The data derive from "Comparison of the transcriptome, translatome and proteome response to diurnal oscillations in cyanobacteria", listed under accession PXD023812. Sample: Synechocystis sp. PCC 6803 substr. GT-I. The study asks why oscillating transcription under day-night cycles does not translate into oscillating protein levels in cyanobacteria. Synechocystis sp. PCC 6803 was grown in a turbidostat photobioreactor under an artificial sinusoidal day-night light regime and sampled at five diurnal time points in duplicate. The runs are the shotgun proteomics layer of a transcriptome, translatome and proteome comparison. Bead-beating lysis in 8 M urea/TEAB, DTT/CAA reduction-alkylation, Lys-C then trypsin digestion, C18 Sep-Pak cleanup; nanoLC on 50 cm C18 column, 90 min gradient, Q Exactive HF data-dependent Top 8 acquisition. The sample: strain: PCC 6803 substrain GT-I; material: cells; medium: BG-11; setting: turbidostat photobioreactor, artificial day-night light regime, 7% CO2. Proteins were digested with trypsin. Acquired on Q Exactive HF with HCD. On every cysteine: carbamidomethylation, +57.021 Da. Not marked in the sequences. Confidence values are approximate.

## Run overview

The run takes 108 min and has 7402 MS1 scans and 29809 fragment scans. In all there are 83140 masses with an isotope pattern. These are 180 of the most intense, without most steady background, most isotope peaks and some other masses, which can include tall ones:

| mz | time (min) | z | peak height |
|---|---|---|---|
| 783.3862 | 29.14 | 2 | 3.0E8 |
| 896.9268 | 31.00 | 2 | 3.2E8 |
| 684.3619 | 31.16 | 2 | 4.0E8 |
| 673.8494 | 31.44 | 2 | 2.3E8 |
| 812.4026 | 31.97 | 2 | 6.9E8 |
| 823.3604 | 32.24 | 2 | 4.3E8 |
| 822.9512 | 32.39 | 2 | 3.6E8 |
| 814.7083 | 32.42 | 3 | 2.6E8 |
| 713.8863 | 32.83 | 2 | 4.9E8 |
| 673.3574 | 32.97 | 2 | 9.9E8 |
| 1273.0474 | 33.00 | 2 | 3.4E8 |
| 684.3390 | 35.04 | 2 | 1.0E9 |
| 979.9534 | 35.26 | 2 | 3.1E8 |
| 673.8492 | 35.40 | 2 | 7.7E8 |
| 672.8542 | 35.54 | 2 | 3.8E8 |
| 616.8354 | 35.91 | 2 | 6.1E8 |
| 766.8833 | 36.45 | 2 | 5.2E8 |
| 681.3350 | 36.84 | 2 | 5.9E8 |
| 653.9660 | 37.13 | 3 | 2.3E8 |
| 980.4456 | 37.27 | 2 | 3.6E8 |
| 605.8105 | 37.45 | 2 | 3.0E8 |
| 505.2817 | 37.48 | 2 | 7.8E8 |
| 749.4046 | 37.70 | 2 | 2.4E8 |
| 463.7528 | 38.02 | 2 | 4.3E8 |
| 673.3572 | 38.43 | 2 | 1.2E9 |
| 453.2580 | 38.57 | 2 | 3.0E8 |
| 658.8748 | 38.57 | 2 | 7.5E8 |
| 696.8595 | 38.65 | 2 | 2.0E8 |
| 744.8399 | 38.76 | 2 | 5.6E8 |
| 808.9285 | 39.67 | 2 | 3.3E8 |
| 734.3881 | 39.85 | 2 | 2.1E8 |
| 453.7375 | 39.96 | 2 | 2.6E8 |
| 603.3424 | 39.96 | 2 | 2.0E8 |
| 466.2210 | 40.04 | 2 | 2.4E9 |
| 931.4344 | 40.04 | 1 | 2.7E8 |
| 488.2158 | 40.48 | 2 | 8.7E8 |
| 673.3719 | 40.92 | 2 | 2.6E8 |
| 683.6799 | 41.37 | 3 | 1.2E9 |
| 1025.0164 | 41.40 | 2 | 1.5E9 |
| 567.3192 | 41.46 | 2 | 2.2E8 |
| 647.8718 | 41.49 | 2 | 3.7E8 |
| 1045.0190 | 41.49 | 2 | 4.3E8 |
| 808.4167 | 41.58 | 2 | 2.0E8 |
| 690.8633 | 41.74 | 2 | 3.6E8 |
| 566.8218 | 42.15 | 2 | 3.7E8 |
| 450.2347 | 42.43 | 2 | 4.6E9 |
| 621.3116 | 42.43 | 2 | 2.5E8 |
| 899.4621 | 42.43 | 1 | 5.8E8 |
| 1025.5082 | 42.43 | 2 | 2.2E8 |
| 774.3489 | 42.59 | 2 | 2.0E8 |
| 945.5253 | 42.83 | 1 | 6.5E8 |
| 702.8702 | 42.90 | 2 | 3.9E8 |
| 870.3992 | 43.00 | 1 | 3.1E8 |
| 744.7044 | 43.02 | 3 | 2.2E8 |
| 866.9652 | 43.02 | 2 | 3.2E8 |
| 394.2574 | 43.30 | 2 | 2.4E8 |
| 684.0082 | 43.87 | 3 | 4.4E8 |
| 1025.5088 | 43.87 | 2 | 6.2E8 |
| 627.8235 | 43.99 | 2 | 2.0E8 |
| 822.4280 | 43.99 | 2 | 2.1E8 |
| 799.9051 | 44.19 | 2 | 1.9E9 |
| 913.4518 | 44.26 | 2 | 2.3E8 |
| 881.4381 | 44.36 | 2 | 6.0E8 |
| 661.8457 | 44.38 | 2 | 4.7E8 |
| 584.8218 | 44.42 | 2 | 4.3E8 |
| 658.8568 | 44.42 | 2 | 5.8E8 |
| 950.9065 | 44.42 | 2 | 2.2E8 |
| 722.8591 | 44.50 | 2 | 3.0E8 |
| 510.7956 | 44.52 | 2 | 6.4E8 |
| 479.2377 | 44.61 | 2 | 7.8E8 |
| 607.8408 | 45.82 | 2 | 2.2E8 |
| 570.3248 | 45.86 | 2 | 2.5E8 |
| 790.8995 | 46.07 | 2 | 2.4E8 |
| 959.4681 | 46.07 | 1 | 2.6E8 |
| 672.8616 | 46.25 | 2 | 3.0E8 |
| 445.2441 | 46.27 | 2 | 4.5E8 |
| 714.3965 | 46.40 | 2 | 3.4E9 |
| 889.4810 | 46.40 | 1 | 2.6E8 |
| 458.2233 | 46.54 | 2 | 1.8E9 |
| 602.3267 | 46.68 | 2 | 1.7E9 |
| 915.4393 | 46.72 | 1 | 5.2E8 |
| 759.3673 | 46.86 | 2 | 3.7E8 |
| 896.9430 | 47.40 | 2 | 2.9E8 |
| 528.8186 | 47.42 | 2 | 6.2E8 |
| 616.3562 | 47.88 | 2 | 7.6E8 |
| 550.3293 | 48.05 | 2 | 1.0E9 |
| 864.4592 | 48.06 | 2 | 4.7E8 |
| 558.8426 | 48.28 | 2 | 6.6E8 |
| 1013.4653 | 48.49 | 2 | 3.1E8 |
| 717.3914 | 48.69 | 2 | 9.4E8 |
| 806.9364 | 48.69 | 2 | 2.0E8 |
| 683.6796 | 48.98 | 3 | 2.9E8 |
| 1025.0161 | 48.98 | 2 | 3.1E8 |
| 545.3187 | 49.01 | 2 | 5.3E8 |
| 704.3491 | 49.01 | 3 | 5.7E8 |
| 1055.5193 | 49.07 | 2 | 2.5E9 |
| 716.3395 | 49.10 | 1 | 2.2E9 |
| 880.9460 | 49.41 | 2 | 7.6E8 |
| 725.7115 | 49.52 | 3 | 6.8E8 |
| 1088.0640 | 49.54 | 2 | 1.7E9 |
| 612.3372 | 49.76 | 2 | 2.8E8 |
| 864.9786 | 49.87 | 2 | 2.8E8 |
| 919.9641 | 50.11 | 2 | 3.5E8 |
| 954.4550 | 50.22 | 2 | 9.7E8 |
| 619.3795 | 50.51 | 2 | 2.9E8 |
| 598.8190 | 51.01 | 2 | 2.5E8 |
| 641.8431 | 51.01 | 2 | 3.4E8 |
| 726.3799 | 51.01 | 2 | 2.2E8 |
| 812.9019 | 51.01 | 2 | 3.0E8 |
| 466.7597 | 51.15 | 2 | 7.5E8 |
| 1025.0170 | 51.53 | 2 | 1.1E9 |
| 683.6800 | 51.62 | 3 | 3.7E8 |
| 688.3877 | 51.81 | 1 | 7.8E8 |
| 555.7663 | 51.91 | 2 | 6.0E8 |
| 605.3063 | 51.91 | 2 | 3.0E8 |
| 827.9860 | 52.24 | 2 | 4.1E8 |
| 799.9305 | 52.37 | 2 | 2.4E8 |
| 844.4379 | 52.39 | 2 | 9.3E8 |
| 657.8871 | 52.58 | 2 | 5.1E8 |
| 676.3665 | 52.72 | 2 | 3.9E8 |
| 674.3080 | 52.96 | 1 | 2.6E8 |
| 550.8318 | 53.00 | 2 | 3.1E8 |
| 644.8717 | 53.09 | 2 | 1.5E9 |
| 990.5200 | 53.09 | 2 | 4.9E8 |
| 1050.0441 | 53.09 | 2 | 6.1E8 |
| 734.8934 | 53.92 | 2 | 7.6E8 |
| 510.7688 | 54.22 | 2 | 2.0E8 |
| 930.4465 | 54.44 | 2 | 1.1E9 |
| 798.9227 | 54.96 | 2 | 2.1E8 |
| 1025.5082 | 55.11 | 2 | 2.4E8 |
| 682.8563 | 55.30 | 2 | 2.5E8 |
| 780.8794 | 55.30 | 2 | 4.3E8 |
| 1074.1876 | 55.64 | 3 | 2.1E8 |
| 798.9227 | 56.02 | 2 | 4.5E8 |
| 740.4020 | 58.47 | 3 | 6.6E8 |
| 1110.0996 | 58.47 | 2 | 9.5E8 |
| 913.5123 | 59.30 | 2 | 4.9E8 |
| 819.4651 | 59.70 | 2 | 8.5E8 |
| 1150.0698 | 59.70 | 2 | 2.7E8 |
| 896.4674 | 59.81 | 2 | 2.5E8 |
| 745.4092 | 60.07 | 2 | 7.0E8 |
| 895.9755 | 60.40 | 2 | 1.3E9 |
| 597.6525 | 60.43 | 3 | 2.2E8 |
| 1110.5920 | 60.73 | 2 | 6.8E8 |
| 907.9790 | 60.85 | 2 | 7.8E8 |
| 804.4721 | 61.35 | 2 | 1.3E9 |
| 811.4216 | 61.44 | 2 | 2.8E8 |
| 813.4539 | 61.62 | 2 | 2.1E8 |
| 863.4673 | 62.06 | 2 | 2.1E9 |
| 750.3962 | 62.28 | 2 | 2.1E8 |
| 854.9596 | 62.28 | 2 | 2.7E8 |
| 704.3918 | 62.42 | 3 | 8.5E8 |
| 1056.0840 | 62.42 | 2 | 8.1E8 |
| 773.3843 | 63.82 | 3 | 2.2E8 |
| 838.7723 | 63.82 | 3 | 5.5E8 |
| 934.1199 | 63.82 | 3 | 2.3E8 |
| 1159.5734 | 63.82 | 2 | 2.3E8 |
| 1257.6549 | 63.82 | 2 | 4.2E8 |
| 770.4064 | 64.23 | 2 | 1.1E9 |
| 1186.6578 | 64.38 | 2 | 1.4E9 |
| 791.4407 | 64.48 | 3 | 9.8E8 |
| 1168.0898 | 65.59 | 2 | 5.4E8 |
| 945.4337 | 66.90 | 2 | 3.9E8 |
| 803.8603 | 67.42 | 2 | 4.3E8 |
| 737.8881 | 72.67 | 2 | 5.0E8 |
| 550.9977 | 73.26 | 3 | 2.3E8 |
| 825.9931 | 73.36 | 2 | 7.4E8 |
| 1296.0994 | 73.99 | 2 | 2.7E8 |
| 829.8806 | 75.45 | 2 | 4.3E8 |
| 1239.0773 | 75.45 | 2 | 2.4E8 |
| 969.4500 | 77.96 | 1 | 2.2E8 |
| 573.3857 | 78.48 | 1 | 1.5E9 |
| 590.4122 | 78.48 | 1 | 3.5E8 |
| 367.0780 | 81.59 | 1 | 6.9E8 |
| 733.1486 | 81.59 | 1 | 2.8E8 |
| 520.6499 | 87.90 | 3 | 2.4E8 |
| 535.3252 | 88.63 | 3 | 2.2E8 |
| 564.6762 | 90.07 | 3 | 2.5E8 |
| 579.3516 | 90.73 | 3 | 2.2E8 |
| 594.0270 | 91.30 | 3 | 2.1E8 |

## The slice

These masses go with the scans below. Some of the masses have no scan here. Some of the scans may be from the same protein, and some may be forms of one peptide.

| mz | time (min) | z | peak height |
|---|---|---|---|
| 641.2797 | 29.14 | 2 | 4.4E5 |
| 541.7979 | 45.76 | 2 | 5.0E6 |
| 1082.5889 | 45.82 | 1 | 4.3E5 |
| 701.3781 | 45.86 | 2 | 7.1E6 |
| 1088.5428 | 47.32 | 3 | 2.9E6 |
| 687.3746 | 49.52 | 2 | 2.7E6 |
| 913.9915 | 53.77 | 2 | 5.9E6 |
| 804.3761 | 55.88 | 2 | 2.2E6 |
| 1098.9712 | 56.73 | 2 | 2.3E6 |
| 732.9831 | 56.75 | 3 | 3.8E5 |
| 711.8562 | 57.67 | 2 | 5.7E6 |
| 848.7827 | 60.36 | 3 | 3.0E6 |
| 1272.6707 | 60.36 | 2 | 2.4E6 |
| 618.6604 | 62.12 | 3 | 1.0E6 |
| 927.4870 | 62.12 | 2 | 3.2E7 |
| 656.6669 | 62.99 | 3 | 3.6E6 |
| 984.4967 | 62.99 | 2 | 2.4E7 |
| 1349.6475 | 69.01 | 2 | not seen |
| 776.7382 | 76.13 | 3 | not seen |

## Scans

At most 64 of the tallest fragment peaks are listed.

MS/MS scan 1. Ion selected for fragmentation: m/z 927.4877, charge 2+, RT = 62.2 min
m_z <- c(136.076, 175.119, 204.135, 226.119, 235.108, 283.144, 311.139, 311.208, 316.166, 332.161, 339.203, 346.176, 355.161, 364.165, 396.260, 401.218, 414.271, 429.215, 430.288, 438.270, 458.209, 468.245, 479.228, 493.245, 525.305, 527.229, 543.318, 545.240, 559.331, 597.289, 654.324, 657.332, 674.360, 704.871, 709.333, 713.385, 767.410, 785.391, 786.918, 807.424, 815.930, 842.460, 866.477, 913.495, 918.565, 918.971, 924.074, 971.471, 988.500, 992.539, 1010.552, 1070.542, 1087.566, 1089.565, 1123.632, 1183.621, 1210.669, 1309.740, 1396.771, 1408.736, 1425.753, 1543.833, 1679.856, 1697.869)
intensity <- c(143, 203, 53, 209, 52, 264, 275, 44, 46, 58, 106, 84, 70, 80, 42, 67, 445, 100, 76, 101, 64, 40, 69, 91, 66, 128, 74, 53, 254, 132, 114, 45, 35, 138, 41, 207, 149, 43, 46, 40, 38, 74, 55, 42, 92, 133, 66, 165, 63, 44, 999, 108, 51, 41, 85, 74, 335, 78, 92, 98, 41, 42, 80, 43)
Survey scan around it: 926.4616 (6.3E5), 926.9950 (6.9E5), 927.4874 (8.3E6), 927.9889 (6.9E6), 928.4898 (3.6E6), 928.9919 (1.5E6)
Ion assignments: {"y2 +GK": 204.135, "y4 +PL": 414.271, "y5 +E": 543.318, "y8 +GEI": 842.460, "y9 +A": 913.495, "y10 +P": 1010.552, "y11 +L": 1123.632, "y12 +S": 1210.669, "y13 +V": 1309.740, "y14 +S": 1396.771, "y15 +F": 1543.833, "b2 +YF": 311.139, "b3 +F": 458.209, "b4 +S": 545.240, "y4-H2O": 396.260, "y5-H2O": 525.305, "y10-H2O": 992.539, "b4-H2O": 527.229, "a2": 283.144, "precursor-NH3 2+": 918.971, "int(PAG)": 226.119, "int(FS)": 235.108, "int(LPAG)": 339.203, "int(PAGE)": 355.161, "int(PAGEI)": 468.245, "int(PAGEIE)": 597.289, "immonium Y": 136.076}
Top candidate: YFFSVSLPAGEIEPLGK
Chance of being right: 99%

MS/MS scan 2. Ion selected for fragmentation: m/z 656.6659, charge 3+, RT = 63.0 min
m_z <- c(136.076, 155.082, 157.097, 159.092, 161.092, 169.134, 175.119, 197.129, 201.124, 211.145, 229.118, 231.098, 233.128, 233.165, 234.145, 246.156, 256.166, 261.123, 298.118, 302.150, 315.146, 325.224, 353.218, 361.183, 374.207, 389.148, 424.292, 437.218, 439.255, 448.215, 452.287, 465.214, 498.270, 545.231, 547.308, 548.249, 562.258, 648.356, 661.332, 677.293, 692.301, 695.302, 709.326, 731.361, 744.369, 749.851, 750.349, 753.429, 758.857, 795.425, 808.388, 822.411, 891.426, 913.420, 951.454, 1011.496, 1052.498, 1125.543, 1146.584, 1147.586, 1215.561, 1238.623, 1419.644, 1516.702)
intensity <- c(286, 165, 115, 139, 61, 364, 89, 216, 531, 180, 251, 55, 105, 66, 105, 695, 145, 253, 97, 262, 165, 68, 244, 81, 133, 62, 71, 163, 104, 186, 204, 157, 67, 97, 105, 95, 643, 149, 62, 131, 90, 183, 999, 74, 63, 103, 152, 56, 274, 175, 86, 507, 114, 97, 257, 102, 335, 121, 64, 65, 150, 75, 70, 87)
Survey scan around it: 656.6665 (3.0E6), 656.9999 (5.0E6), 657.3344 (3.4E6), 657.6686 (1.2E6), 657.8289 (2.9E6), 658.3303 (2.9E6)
Ion assignments: {"y1 +R": 175.119, "y2 +A": 246.156, "y3 +D": 361.183, "y4 +S": 448.215, "y5 +N": 562.258, "y6 +F": 709.326, "y7 +L": 822.411, "y8 +E": 951.454, "y9 +T": 1052.498, "y10 +Y": 1215.561, "y12 +GF": 1419.644, "y13 +P": 1516.702, "y13 2+": 758.857, "y14 2+ +V": 808.388, "b2 +VG": 157.097, "b3 +V": 256.166, "b4 +P": 353.218, "b5 +V": 452.287, "b8 +PGF": 753.429, "b11 +YTE": 1146.584, "y5-NH3": 545.231, "y6-NH3": 692.301, "y13-H2O 2+": 749.851, "y13-NH3 2+": 750.349, "a4": 325.224, "a5": 424.292, "int(PG)": 155.082, "int(VP-CO)": 169.134, "int(VP)": 197.129, "int(TE)": 231.098, "int(PGF)": 302.150, "int(PGFY)": 465.214, "int(PVPGF)": 498.270, "int(PVPGFY)": 661.332, "int(PGFYTE)": 695.302, "immonium Y": 136.076, "b11 M+1": 1147.586}
Top candidate: VGVPVPGFYTELFNSDAR
Chance of being right: 99%

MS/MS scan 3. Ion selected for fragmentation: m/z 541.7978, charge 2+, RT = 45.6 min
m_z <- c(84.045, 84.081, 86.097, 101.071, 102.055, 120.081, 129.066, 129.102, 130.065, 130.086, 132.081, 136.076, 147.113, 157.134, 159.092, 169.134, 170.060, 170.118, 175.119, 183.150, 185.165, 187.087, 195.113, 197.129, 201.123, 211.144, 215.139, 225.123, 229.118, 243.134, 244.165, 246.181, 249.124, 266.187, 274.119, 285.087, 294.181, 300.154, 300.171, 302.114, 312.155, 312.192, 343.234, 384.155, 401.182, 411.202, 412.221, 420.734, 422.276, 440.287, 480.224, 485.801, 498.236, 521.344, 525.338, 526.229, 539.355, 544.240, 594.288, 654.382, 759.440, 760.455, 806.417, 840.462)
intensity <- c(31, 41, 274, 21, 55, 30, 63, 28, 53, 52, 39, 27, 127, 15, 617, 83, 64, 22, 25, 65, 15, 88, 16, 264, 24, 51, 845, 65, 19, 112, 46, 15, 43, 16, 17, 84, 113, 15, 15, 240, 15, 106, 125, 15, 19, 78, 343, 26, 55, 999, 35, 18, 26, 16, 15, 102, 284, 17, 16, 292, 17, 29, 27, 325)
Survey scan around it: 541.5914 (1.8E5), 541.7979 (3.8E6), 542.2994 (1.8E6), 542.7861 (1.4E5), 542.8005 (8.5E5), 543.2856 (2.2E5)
Ion assignments: {"y1 +K": 147.113, "y2 +V": 246.181, "y3 +P": 343.234, "y4 +P": 440.287, "y5 +V": 539.355, "y6 +D": 654.382, "y7 +W": 840.462, "y7 2+": 420.734, "b2 +EI": 243.134, "b4 +WD": 544.240, "y1-H2O": 129.102, "y1-NH3": 130.086, "y4-H2O": 422.276, "y7-NH3 2+": 412.221, "b2-H2O": 225.123, "b3-H2O": 411.202, "b4-H2O": 526.229, "a1": 102.055, "a2": 215.139, "int(VP-CO)": 169.134, "int(PP)": 195.113, "int(VP)": 197.129, "int(WD-CO)": 274.119, "int(VPP)": 294.181, "int(IW)": 300.171, "int(WD)": 302.114, "int(DVP)": 312.155, "int(WDV)": 401.182, "int(WDVP)": 498.236, "immonium E-H2O": 84.045, "immonium K-NH3": 84.081, "immonium L/I": 86.097, "immonium W": 159.092}
Top candidate: EIWDVPPVK
Chance of being right: 99%

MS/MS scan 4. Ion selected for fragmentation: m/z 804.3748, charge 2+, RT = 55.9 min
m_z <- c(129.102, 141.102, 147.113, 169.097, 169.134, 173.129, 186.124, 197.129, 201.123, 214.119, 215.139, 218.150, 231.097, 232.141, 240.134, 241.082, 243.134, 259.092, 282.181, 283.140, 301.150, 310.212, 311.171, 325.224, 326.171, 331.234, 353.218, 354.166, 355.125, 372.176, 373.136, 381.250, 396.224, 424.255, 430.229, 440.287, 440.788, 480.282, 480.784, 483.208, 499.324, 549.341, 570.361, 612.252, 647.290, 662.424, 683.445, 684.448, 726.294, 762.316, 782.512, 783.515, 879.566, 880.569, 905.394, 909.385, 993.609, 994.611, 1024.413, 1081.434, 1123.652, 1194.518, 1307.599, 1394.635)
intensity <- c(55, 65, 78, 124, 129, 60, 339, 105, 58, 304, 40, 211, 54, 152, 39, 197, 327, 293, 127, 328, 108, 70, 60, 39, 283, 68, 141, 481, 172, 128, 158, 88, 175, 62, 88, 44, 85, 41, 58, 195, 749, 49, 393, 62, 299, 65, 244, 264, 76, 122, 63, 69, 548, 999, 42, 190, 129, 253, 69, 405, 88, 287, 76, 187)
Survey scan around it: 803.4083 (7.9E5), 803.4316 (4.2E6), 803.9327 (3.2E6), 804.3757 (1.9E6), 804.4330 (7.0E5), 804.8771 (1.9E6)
Ion assignments: {"y2 +GR": 232.141, "y5 +NWD": 647.290, "y6 +N(+0.98)": 762.316, "y7 +F": 909.385, "y8 +D": 1024.413, "y9 +G": 1081.434, "y10 +L": 1194.518, "y11 +I": 1307.599, "y12 +S": 1394.635, "b2 +NV": 214.119, "b3 +S": 301.150, "b3-H2O": 283.140, "b4-H2O": 396.224, "a2": 186.124}
Top candidate: NVSILGDFN(+0.98)NWDGR
Chance of being right: 98%

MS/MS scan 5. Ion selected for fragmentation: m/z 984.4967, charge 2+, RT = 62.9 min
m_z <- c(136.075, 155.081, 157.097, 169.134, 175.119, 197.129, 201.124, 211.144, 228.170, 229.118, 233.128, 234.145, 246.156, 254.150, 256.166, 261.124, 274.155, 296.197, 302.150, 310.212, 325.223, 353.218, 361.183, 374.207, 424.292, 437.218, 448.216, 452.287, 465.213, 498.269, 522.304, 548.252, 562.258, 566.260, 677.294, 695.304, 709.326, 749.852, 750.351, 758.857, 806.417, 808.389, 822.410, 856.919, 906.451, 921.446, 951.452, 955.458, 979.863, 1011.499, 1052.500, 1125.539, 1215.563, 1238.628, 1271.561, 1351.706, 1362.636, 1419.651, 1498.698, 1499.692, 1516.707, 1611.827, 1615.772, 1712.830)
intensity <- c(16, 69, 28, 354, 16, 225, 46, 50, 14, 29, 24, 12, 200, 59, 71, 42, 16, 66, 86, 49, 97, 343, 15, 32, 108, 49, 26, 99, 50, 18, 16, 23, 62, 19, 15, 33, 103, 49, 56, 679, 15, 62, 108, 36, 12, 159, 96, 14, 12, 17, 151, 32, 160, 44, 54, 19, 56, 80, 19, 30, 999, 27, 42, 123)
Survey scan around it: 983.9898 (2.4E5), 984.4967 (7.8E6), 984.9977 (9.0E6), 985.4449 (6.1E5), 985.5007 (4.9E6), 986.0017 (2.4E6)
The same neutral mass as scan 2, in a different charge state and at about the same time. Recurring here: scan 2's y7, y8, y9, y10, y12, y13, y13 2+ and y14 2+.
Ion assignments: {"y1 +R": 175.119, "y2 +A": 246.156, "y3 +D": 361.183, "y4 +S": 448.216, "y5 +N": 562.258, "y6 +F": 709.326, "y7 +L": 822.410, "y8 +E": 951.452, "y9 +T": 1052.500, "y10 +Y": 1215.563, "y11 +F": 1362.636, "y12 +G": 1419.651, "y13 +P": 1516.707, "y13 2+": 758.857, "y14 +V": 1615.772, "y14 2+": 808.389, "y15 +P": 1712.830, "y15 2+": 856.919, "y16 2+ +V": 906.451, "b2 +VG": 157.097, "b3 +V": 256.166, "b4 +P": 353.218, "b5 +V": 452.287, "y13-H2O": 1498.698, "y13-NH3": 1499.692, "y13-H2O 2+": 749.852, "a3": 228.170, "a4": 325.223, "a5": 424.292, "int(PG)": 155.081, "int(VP-CO)": 169.134, "int(VP)": 197.129, "int(GVP)": 254.150, "int(VPV)": 296.197, "int(PGF)": 302.150, "int(PGFY)": 465.213, "int(PVPGF)": 498.269, "int(PGFYT)": 566.260, "int(PGFYTE)": 695.304, "immonium Y": 136.075, "y13-H2O 2+ M+1": 750.351}
Top candidate: VGVPVPGFYTELFNSDAR
Chance of being right: 99%
Apparently also in the isolation window: DLEPYIINSEFTALESK, charge 2, m/z 985.00; its peaks: b2 229.118, y2 234.145, y9 1011.499, y10 1125.539, y11 1238.628, y12 1351.706, y14 1611.827

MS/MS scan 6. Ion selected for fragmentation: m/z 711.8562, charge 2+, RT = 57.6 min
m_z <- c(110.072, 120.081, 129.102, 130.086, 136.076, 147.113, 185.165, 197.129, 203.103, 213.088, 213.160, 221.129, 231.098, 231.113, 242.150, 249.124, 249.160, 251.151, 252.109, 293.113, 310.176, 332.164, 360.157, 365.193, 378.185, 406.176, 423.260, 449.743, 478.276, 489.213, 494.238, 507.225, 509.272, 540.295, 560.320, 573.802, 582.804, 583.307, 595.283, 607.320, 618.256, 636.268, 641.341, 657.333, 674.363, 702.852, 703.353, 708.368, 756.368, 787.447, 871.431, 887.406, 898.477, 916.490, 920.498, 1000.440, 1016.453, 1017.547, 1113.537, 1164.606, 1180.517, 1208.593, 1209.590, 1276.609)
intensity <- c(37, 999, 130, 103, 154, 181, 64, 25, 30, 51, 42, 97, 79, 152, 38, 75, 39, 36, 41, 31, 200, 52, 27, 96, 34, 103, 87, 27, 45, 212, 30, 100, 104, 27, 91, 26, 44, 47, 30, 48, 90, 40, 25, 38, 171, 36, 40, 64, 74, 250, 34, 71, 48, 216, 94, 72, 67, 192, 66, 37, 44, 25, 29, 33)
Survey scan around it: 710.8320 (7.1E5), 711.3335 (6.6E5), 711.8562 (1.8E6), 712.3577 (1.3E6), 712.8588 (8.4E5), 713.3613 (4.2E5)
Ion assignments: {"y1 +K": 147.113, "y2 +Y": 310.176, "y3 +L": 423.260, "y4 +H": 560.320, "y5 +N": 674.363, "y6 +L": 787.447, "y7 +E": 916.490, "y8 2+ +T": 509.272, "y9 +F": 1164.606, "y9 2+": 582.804, "b3 +(-17.03)-QFF": 406.176, "b4 +T": 507.225, "b5 +E": 636.268, "b9": 1113.537, "b10 +Y": 1276.609, "y1-H2O": 129.102, "y1-NH3": 130.086, "y5-NH3": 657.333, "y7-H2O": 898.477, "y7-H2O 2+": 449.743, "y9-H2O 2+": 573.802, "b4-H2O": 489.213, "b5-H2O": 618.256, "a2": 231.113, "a3": 378.185, "precursor-H2O 2+": 702.852, "int(TE-CO)": 203.103, "int(TE-H2O)": 213.088, "int(FT-CO)": 221.129, "int(TE)": 231.098, "int(FT)": 249.124, "int(HL)": 251.151, "int(NH)": 252.109, "int(LNH)": 365.193, "int(LNHL)": 478.276, "int(ELNH)": 494.238, "immonium H": 110.072, "immonium F": 120.081, "immonium Y": 136.076, "y9 2+ M+1": 583.307, "precursor-H2O 2+ M+1": 703.353}
Top candidate: (-17.03)-QFFTELNHLYK
Chance of being right: 99%
Apparently also in the isolation window: AGLYEMSEAFFR, charge 2, m/z 710.83; its peaks: b3 242.150, y4 540.295, y6 756.368, y7 887.406, y8 1016.453

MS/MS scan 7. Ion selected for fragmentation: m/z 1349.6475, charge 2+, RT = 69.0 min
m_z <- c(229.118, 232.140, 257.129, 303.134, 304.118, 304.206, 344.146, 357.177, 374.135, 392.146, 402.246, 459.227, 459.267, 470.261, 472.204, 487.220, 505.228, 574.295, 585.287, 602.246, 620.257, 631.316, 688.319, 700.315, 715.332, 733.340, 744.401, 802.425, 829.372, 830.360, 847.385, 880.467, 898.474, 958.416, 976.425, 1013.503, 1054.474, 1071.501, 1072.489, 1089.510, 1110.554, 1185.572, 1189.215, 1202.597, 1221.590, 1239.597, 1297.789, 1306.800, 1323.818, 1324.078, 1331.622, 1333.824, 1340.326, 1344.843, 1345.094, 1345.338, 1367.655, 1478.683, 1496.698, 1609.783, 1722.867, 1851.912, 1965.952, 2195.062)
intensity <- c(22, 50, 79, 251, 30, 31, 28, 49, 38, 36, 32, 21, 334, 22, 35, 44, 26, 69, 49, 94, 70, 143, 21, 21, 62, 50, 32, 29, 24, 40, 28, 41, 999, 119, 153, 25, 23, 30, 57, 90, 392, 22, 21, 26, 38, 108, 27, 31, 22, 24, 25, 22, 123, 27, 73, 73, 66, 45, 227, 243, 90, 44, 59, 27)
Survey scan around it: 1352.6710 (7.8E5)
Ion assignments: {"y2 +GR": 232.140, "y4 +GL": 402.246, "y5 +G": 459.267, "y6 +N(+0.98)": 574.295, "y7 +G": 631.316, "y8 +L": 744.401, "y10 +PG": 898.474, "y11 +D": 1013.503, "y12 +P": 1110.554, "y13 +E": 1239.597, "y14 +Q": 1367.655, "y15 +E": 1496.698, "y16 +I": 1609.783, "y17 +I": 1722.867, "y18 +E": 1851.912, "y19 +N": 1965.952, "b3 +EFD": 392.146, "b4 +L": 505.228, "b5 +D": 620.257, "b6 +L": 733.340, "b7 +N": 847.385, "b8 +E": 976.425, "b9 +I": 1089.510, "b10 +I": 1202.597, "y13-H2O": 1221.590, "y15-H2O": 1478.683, "b3-H2O": 374.135, "b4-H2O": 487.220, "b5-H2O": 602.246, "b6-H2O": 715.332, "b7-H2O": 829.372, "b7-NH3": 830.360, "b8-H2O": 958.416, "b9-H2O": 1071.501, "b9-NH3": 1072.489, "b10-NH3": 1185.572, "int(DL)": 229.118, "int(DLD)": 344.146, "int(LNE)": 357.177, "int(LNEI)": 470.261, "int(DLNE)": 472.204}
Top candidate: EFDLDLNEIIEQEPDPGLGN(+0.98)GGLGR
Chance of being right: 99%

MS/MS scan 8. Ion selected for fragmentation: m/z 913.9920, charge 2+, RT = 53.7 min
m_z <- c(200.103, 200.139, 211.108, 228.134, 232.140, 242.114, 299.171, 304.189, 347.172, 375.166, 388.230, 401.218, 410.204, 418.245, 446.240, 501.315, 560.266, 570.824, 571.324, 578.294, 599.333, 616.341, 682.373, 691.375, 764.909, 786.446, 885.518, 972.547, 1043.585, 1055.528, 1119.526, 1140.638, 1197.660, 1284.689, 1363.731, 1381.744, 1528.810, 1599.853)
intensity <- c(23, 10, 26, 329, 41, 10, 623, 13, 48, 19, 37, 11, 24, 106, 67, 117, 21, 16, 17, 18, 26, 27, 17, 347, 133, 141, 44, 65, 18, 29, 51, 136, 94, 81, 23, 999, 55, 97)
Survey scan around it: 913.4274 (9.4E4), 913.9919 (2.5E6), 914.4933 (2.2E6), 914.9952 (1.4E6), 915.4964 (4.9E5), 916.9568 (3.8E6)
Ion assignments: {"y2 +GR": 232.140, "y4 +GV": 388.230, "y5 +L": 501.315, "y6 +D": 616.341, "y8 +GL": 786.446, "y9 +V": 885.518, "y10 +S": 972.547, "y11 +A": 1043.585, "y12 +P": 1140.638, "y12 2+": 570.824, "y13 +G": 1197.660, "y13 2+": 599.333, "y14 +S": 1284.689, "y15 +P": 1381.744, "y15 2+": 691.375, "y16 +F": 1528.810, "y16 2+": 764.909, "y17 +A": 1599.853, "b2 +VQ": 228.134, "b3 +A": 299.171, "b4 +F": 446.240, "y15-H2O": 1363.731, "y15-H2O 2+": 682.373, "b2-NH3": 211.108, "a2": 200.139, "a4": 418.245, "int(QA)": 200.103, "int(PSG)": 242.114, "int(QAF)": 347.172, "int(PSGPA)": 410.204, "y12 2+ M+1": 571.324}
Top candidate: VQAFPSGPASVGLDLGVGR
Chance of being right: 99%

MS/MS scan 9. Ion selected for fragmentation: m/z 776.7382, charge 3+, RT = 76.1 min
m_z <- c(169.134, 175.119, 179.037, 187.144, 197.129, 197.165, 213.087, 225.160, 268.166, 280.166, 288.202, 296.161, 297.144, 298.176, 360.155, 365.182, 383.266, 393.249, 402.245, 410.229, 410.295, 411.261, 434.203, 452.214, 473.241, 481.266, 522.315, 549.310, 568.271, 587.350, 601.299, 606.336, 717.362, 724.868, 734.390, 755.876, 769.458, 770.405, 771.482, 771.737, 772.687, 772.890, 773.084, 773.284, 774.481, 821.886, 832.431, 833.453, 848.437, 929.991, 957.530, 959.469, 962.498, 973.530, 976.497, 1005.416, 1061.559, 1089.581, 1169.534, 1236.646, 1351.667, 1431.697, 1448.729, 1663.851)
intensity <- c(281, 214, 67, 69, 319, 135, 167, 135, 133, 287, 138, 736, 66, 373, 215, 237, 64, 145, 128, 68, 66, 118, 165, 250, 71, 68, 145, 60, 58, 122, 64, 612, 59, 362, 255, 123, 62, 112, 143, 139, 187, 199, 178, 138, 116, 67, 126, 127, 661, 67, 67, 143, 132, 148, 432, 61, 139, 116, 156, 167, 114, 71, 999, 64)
Ion assignments: {"y1 +R": 175.119, "y2 +L": 288.202, "y3 +N": 402.245, "y4 +F": 549.310, "y5 +G": 606.336, "y6 +Q": 734.390, "y7 +N": 848.437, "y8 +Q": 976.497, "y9 +L": 1089.581, "y10 +F": 1236.646, "y11 +D": 1351.667, "y12 +P": 1448.729, "y12 2+": 724.868, "y16 2+": 929.991, "b3 +(-17.03)-QIA": 296.161, "y6-NH3": 717.362, "y8-NH3": 959.469, "y12-NH3": 1431.697, "y13-NH3 2+": 772.890, "b4-H2O": 365.182, "b5-H2O": 452.214, "a2": 197.129, "a3": 268.166, "int(PD)": 213.087, "int(PVT-H2O)": 280.166, "int(PVT)": 298.176, "int(PDF)": 360.155, "int(PVTL)": 411.261, "int(LPDF)": 473.241, "int(PDFLQ)": 601.299}
Top candidate: (-17.03)-QIASSPVTLPDFLQNQGFNLR
Chance of being right: 99%

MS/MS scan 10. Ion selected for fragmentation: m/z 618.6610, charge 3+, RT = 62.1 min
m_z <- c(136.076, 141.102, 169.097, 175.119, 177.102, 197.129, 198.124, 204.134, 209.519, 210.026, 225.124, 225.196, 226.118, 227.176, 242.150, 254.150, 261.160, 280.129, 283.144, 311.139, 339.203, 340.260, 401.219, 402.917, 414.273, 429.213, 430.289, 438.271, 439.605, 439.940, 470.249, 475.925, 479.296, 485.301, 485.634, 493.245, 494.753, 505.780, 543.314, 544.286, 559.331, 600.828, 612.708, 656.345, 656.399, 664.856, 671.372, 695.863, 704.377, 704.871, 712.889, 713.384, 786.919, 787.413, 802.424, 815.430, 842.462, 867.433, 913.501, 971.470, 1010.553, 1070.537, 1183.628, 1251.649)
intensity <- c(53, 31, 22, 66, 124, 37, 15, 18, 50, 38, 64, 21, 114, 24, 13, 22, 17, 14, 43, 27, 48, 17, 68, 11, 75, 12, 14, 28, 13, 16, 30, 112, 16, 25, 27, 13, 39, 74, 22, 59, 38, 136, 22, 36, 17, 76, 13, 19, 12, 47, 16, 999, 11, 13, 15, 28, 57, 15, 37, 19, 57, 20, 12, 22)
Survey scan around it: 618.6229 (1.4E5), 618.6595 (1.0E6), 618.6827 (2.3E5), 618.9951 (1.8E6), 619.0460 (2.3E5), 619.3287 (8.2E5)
The same neutral mass as scan 1, in a different charge state and at about the same time. Shared peaks include that scan's b2, y2, y4, y5, y8, y9 and y10.
Ion assignments: {"y2 +GK": 204.134, "y4 +PL": 414.273, "y5 +E": 543.314, "y6 +I": 656.399, "y8 +GE": 842.462, "y9 +A": 913.501, "y10 +P": 1010.553, "y10 2+": 505.780, "b2 +YF": 311.139, "a2": 283.144, "immonium Y": 136.076}
Top candidate: YFFSVSLPAGEIEPLGK
Chance of being right: 90%

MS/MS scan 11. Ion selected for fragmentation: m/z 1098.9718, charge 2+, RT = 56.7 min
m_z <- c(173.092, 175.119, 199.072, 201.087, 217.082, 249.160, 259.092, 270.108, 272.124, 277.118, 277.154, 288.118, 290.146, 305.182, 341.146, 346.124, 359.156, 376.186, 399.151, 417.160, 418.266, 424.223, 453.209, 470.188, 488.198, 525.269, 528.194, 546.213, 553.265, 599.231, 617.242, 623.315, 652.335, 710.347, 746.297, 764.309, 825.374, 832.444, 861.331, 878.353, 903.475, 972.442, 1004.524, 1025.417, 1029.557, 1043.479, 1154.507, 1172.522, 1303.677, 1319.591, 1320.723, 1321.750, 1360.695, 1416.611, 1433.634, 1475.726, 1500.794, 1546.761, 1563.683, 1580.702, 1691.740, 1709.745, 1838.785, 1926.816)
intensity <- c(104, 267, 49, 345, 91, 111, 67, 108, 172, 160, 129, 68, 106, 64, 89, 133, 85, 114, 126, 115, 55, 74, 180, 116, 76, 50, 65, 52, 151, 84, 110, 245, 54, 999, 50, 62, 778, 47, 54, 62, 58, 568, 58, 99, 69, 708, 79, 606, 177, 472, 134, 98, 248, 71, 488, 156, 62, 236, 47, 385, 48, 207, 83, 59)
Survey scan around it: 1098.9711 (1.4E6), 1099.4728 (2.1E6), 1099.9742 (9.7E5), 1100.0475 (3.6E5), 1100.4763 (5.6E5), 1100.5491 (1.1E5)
Ion assignments: {"y1 +R": 175.119, "y2 +D": 290.146, "y3 +Y": 453.209, "y5 +GL": 623.315, "y6 +S": 710.347, "y7 +N(+0.98)": 825.374, "y8 +F": 972.442, "y9 +A": 1043.479, "y10 +E": 1172.522, "y11 +F": 1319.591, "y12 +N": 1433.634, "y13 +F": 1580.702, "y14 +E": 1709.745, "y15 +E": 1838.785, "b2 +AE": 201.087, "b3 +A": 272.124, "b4 +S": 359.156, "b5 +E": 488.198, "b6 +E": 617.242, "b7 +F": 764.309, "b8 +N": 878.353, "b9 +F": 1025.417, "y10-H2O": 1154.507, "y12-NH3": 1416.611, "y13-NH3": 1563.683, "y14-H2O": 1691.740, "b4-H2O": 341.146, "b5-H2O": 470.188, "b6-H2O": 599.231, "b7-H2O": 746.297, "b8-NH3": 861.331, "a2": 173.092, "int(SE-H2O)": 199.072, "int(SE)": 217.082, "int(LY-CO)": 249.160, "int(EE)": 259.092, "int(EAS-H2O)": 270.108, "int(EF)": 277.118, "int(LY)": 277.154, "int(EAS)": 288.118, "int(SEE)": 346.124, "int(EASE)": 417.160}
Top candidate: AEASEEFNFEAFN(+0.98)SGLYDR
Chance of being right: 99%

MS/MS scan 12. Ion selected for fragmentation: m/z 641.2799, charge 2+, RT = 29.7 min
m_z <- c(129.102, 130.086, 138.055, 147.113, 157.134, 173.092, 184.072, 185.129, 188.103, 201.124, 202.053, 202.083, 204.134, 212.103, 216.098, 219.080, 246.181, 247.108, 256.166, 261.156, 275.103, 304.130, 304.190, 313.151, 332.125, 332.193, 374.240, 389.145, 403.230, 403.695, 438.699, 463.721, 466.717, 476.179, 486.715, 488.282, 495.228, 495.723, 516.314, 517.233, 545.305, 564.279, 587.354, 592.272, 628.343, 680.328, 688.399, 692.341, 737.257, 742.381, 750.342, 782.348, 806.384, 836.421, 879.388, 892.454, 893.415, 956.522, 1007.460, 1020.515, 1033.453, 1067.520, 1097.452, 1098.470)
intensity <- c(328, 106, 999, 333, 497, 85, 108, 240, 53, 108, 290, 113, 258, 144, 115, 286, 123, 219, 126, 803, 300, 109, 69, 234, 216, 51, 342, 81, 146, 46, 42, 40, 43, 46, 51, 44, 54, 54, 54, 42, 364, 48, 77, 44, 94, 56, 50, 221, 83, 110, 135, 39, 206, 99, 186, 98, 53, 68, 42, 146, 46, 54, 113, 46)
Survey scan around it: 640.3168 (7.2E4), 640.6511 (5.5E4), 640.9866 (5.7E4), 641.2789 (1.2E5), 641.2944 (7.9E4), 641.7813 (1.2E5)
Ion assignments: {"y1 +K": 147.113, "y2 +G": 204.134, "y3 +G": 261.156, "y4 +L": 374.240, "y5 +N": 488.282, "y6 +G": 545.305, "y7 +M(+15.99)": 692.341, "y8 +N": 806.384, "y8 2+": 403.695, "y9 +S": 893.415, "y11 +GG": 1007.460, "b2 +(-17.03)-QY": 275.103, "b3 +G": 332.125, "b4 +G": 389.145, "b5 +S": 476.179, "b7 +NM(+15.99)": 737.257, "y1-H2O": 129.102, "y1-NH3": 130.086, "y7-CH4SO": 628.343, "y8-CH4SO": 742.381, "y9-NH3 2+": 438.699, "y10-H2O 2+": 466.717, "y11-H2O 2+": 495.228, "y11-NH3 2+": 495.723, "a2": 247.108, "a3": 304.130, "int(SN-H2O)": 184.072, "int(SN)": 202.083}
Top candidate: (-17.03)-QYGGSNM(+15.99)GNLGGK
Chance of being right: 99%
Apparently also in the isolation window: AM(+15.99)PNTPATVGAGM(+15.99)TAIAANK, charge 3, m/z 640.32; its peaks: b2 219.080, y3 332.193, y4 403.230, y5 516.314, y6 587.354, y7 688.399, y9 892.454, y11 1020.515

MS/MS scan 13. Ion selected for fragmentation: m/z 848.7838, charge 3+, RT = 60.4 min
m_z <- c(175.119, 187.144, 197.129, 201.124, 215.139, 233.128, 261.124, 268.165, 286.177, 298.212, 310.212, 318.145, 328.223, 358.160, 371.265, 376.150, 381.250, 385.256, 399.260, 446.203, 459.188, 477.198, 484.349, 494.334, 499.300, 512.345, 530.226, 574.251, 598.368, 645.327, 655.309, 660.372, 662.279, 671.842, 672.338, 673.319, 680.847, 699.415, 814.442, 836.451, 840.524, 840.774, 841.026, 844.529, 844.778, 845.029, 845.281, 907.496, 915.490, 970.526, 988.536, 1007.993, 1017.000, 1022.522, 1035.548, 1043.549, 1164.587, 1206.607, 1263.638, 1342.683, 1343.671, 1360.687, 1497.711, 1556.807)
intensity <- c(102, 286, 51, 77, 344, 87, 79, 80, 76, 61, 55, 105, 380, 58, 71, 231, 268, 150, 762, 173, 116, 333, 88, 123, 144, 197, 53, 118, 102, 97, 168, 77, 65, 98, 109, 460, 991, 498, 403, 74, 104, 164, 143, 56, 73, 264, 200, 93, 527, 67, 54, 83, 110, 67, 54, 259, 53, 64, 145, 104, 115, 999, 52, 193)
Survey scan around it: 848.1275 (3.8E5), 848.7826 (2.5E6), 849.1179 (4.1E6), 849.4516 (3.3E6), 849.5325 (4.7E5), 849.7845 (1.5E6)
Ion assignments: {"y1 +R": 175.119, "y3 +PL": 385.256, "y4 +N": 499.300, "y5 +V": 598.368, "y6 +T": 699.415, "y7 +N(+0.98)": 814.442, "y8 +T": 915.490, "y9 +Q": 1043.549, "y10 +Y": 1206.607, "y11 +G": 1263.638, "y12 +P": 1360.687, "y12 2+": 680.847, "y14 +PV": 1556.807, "y18 2+": 1017.000, "b2 +TI": 215.139, "b3 +L": 328.223, "b4 +A": 399.260, "b5 +I": 512.345, "b9": 988.536, "y12-H2O": 1342.683, "y12-NH3": 1343.671, "y12-H2O 2+": 671.842, "y12-NH3 2+": 672.338, "y18-H2O 2+": 1007.993, "b2-H2O": 197.129, "b3-H2O": 310.212, "b4-H2O": 381.250, "b5-H2O": 494.334, "b9-H2O": 970.526, "a2": 187.144, "a4": 371.265, "a5": 484.349, "int(TV)": 201.124, "int(PY-CO)": 233.128, "int(PY)": 261.124, "int(ILA)": 298.212, "int(PGY)": 318.145, "int(PYD)": 376.150, "int(PGYQ)": 446.203, "int(PYDT)": 477.198, "int(PYDTP)": 574.251, "int(PGYQTN(+0.98))": 662.279, "int(PYDTPV)": 673.319}
Top candidate: TILAIPYDTPVPGYQTN(+0.98)TVNPLR
Chance of being right: 99%

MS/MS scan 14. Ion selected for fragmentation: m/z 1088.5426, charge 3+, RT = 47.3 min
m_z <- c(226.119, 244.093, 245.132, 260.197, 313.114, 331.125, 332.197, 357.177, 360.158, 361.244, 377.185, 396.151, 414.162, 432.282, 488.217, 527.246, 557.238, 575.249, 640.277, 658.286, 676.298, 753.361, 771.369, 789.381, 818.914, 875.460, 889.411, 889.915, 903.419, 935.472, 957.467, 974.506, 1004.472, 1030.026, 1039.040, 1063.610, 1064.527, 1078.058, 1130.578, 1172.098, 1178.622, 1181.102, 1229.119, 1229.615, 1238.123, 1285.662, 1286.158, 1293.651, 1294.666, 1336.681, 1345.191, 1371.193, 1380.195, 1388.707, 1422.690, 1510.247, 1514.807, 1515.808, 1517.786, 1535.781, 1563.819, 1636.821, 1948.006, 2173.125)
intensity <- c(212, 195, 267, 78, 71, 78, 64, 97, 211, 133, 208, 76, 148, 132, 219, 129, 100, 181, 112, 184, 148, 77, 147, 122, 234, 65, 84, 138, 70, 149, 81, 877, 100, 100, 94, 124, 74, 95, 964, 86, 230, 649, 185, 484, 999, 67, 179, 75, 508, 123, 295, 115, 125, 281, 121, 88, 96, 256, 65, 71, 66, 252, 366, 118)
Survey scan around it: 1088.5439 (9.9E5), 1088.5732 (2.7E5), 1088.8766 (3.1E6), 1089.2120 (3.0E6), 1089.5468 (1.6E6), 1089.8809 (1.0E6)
Ion assignments: {"y2 +LK": 260.197, "y3 +T": 361.244, "y4 +A": 432.282, "y11": 1178.622, "y12 +D": 1293.651, "y13 +E": 1422.690, "y14 +I": 1535.781, "y15 +T": 1636.821, "y15 2+": 818.914, "y16 2+ +I": 875.460, "y18 +PT": 1948.006, "y18 2+": 974.506, "y20 +PQ": 2173.125, "y21 2+ +S": 1130.578, "y22 2+ +T": 1181.102, "y23 2+ +N": 1238.123, "y24 2+ +L": 1294.666, "y25 2+ +T": 1345.191, "y26 2+ +S": 1388.707, "y28 2+ +DQ": 1510.247, "b2 +MI": 245.132, "b3 +D": 360.158, "b4 +Q": 488.217, "b5 +S": 575.249, "b6 +T": 676.298, "b7 +L": 789.381, "b8 +N": 903.419, "b9 +T": 1004.472, "y19-NH3 2+": 1030.026, "y20-H2O 2+": 1078.058, "y22-H2O 2+": 1172.098, "y23-H2O 2+": 1229.119, "y24-H2O 2+": 1285.662, "y24-NH3 2+": 1286.158, "y25-NH3 2+": 1336.681, "y26-NH3 2+": 1380.195, "b5-H2O": 557.238, "b6-H2O": 658.286, "b7-H2O": 771.369, "int(PQ)": 226.119, "int(DQ)": 244.093, "int(DQS-H2O)": 313.114, "int(DQS)": 331.125, "int(IDQ)": 357.177, "y23-H2O 2+ M+1": 1229.615}
Top candidate: MIDQSTLNTSPQPTITIEDDRTGMSVATLK
Chance of being right: 99%

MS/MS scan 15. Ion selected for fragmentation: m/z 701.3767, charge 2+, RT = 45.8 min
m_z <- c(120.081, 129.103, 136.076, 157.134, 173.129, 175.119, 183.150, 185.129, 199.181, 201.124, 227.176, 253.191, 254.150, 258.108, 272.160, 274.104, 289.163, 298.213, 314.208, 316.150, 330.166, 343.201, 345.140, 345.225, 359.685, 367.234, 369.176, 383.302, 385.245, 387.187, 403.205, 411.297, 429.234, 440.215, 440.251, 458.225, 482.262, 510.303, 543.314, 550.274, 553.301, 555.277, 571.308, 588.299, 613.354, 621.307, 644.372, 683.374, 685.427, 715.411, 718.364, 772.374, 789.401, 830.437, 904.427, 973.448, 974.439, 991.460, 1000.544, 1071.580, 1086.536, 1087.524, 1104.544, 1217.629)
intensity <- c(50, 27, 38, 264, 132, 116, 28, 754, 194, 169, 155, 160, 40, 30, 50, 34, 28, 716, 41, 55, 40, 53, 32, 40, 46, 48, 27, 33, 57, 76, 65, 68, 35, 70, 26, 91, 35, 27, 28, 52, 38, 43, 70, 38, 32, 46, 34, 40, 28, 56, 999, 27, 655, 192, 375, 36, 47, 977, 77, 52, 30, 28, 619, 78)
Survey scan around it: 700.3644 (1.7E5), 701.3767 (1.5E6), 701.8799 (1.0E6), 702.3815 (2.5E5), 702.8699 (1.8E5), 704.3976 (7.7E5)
Ion assignments: {"y1 +R": 175.119, "y2 +N": 289.163, "y3 +N": 403.205, "y4 +F": 550.274, "y5 +A": 621.307, "y6 +P": 718.364, "y6 2+": 359.685, "y7 +A": 789.401, "y8 +D": 904.427, "y9 +S": 991.460, "y10 +L": 1104.544, "y11 +I": 1217.629, "b2 +AL": 185.129, "b3 +I": 298.213, "b4 +L": 411.297, "b6 +SD": 613.354, "y7-NH3": 772.374, "y9-H2O": 973.448, "y9-NH3": 974.439, "y10-H2O": 1086.536, "y10-NH3": 1087.524, "a2": 157.134, "a4": 383.302, "int(LS-CO)": 173.129, "int(LI-CO)": 199.181, "int(LS)": 201.124, "int(LI)": 227.176, "int(SDA)": 274.104, "int(ILS)": 314.208, "int(LSD)": 316.150, "int(LSDA)": 387.187, "int(ILSD)": 429.234, "immonium F": 120.081}
Top candidate: ALILSDAPAFNNR
Chance of being right: 99%

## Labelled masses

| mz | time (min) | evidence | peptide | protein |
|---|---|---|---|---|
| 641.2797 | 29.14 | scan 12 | (-17.03)-QYGGSNM(+15.99)GNLGGK | glgB |
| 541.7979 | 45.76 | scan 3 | EIWDVPPVK | glgP |
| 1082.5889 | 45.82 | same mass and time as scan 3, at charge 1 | EIWDVPPVK | glgP |
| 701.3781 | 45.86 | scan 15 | ALILSDAPAFNNR | Sll1130 protein (P73488) |
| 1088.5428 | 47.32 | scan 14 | MIDQSTLNTSPQPTITIEDDRTGMSVATLK | glgP |
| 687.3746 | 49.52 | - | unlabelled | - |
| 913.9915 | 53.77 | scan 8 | VQAFPSGPASVGLDLGVGR | Slr1266 protein (P74179) |
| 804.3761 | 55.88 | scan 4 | NVSILGDFN(+0.98)NWDGR | glgB |
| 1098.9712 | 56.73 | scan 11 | AEASEEFNFEAFN(+0.98)SGLYDR | glgP |
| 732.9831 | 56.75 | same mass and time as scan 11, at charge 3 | AEASEEFNFEAFN(+0.98)SGLYDR | glgP |
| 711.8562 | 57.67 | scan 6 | (-17.03)-QFFTELNHLYK | glgB |
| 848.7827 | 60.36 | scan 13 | TILAIPYDTPVPGYQTN(+0.98)TVNPLR | glgP |
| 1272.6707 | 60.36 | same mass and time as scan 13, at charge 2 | TILAIPYDTPVPGYQTN(+0.98)TVNPLR | glgP |
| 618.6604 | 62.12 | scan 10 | YFFSVSLPAGEIEPLGK | Slr1266 protein (P74179) |
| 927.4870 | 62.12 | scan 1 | YFFSVSLPAGEIEPLGK | Slr1266 protein (P74179) |
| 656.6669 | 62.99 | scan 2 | VGVPVPGFYTELFNSDAR | glgB |
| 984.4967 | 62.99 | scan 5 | VGVPVPGFYTELFNSDAR | glgB |
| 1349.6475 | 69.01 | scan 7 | EFDLDLNEIIEQEPDPGLGN(+0.98)GGLGR | glgP |
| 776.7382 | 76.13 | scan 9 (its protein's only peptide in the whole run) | (-17.03)-QIASSPVTLPDFLQNQGFNLR | ycf40 (rests on one peptide) |

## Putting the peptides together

- Scans 1, 8 and 10: 2 peptides of Slr1266 protein (slr1266, P74179). These scans cover residues 63-79 and 160-178 of its 185 residues.
- Scans 2, 4, 5, 6 and 12: 4 peptides of 1,4-alpha-glucan branching enzyme GlgB (glgB, P52981). These scans cover residues 153-166, 627-637 and 694-724 of its 770 residues.
- Scans 3, 7, 11, 13 and 14: 5 peptides of Alpha-1,4 glucan phosphorylase (glgP, P73546). These scans cover residues 13-42, 128-152, 239-261, 265-283 and 834-842 of its 855 residues.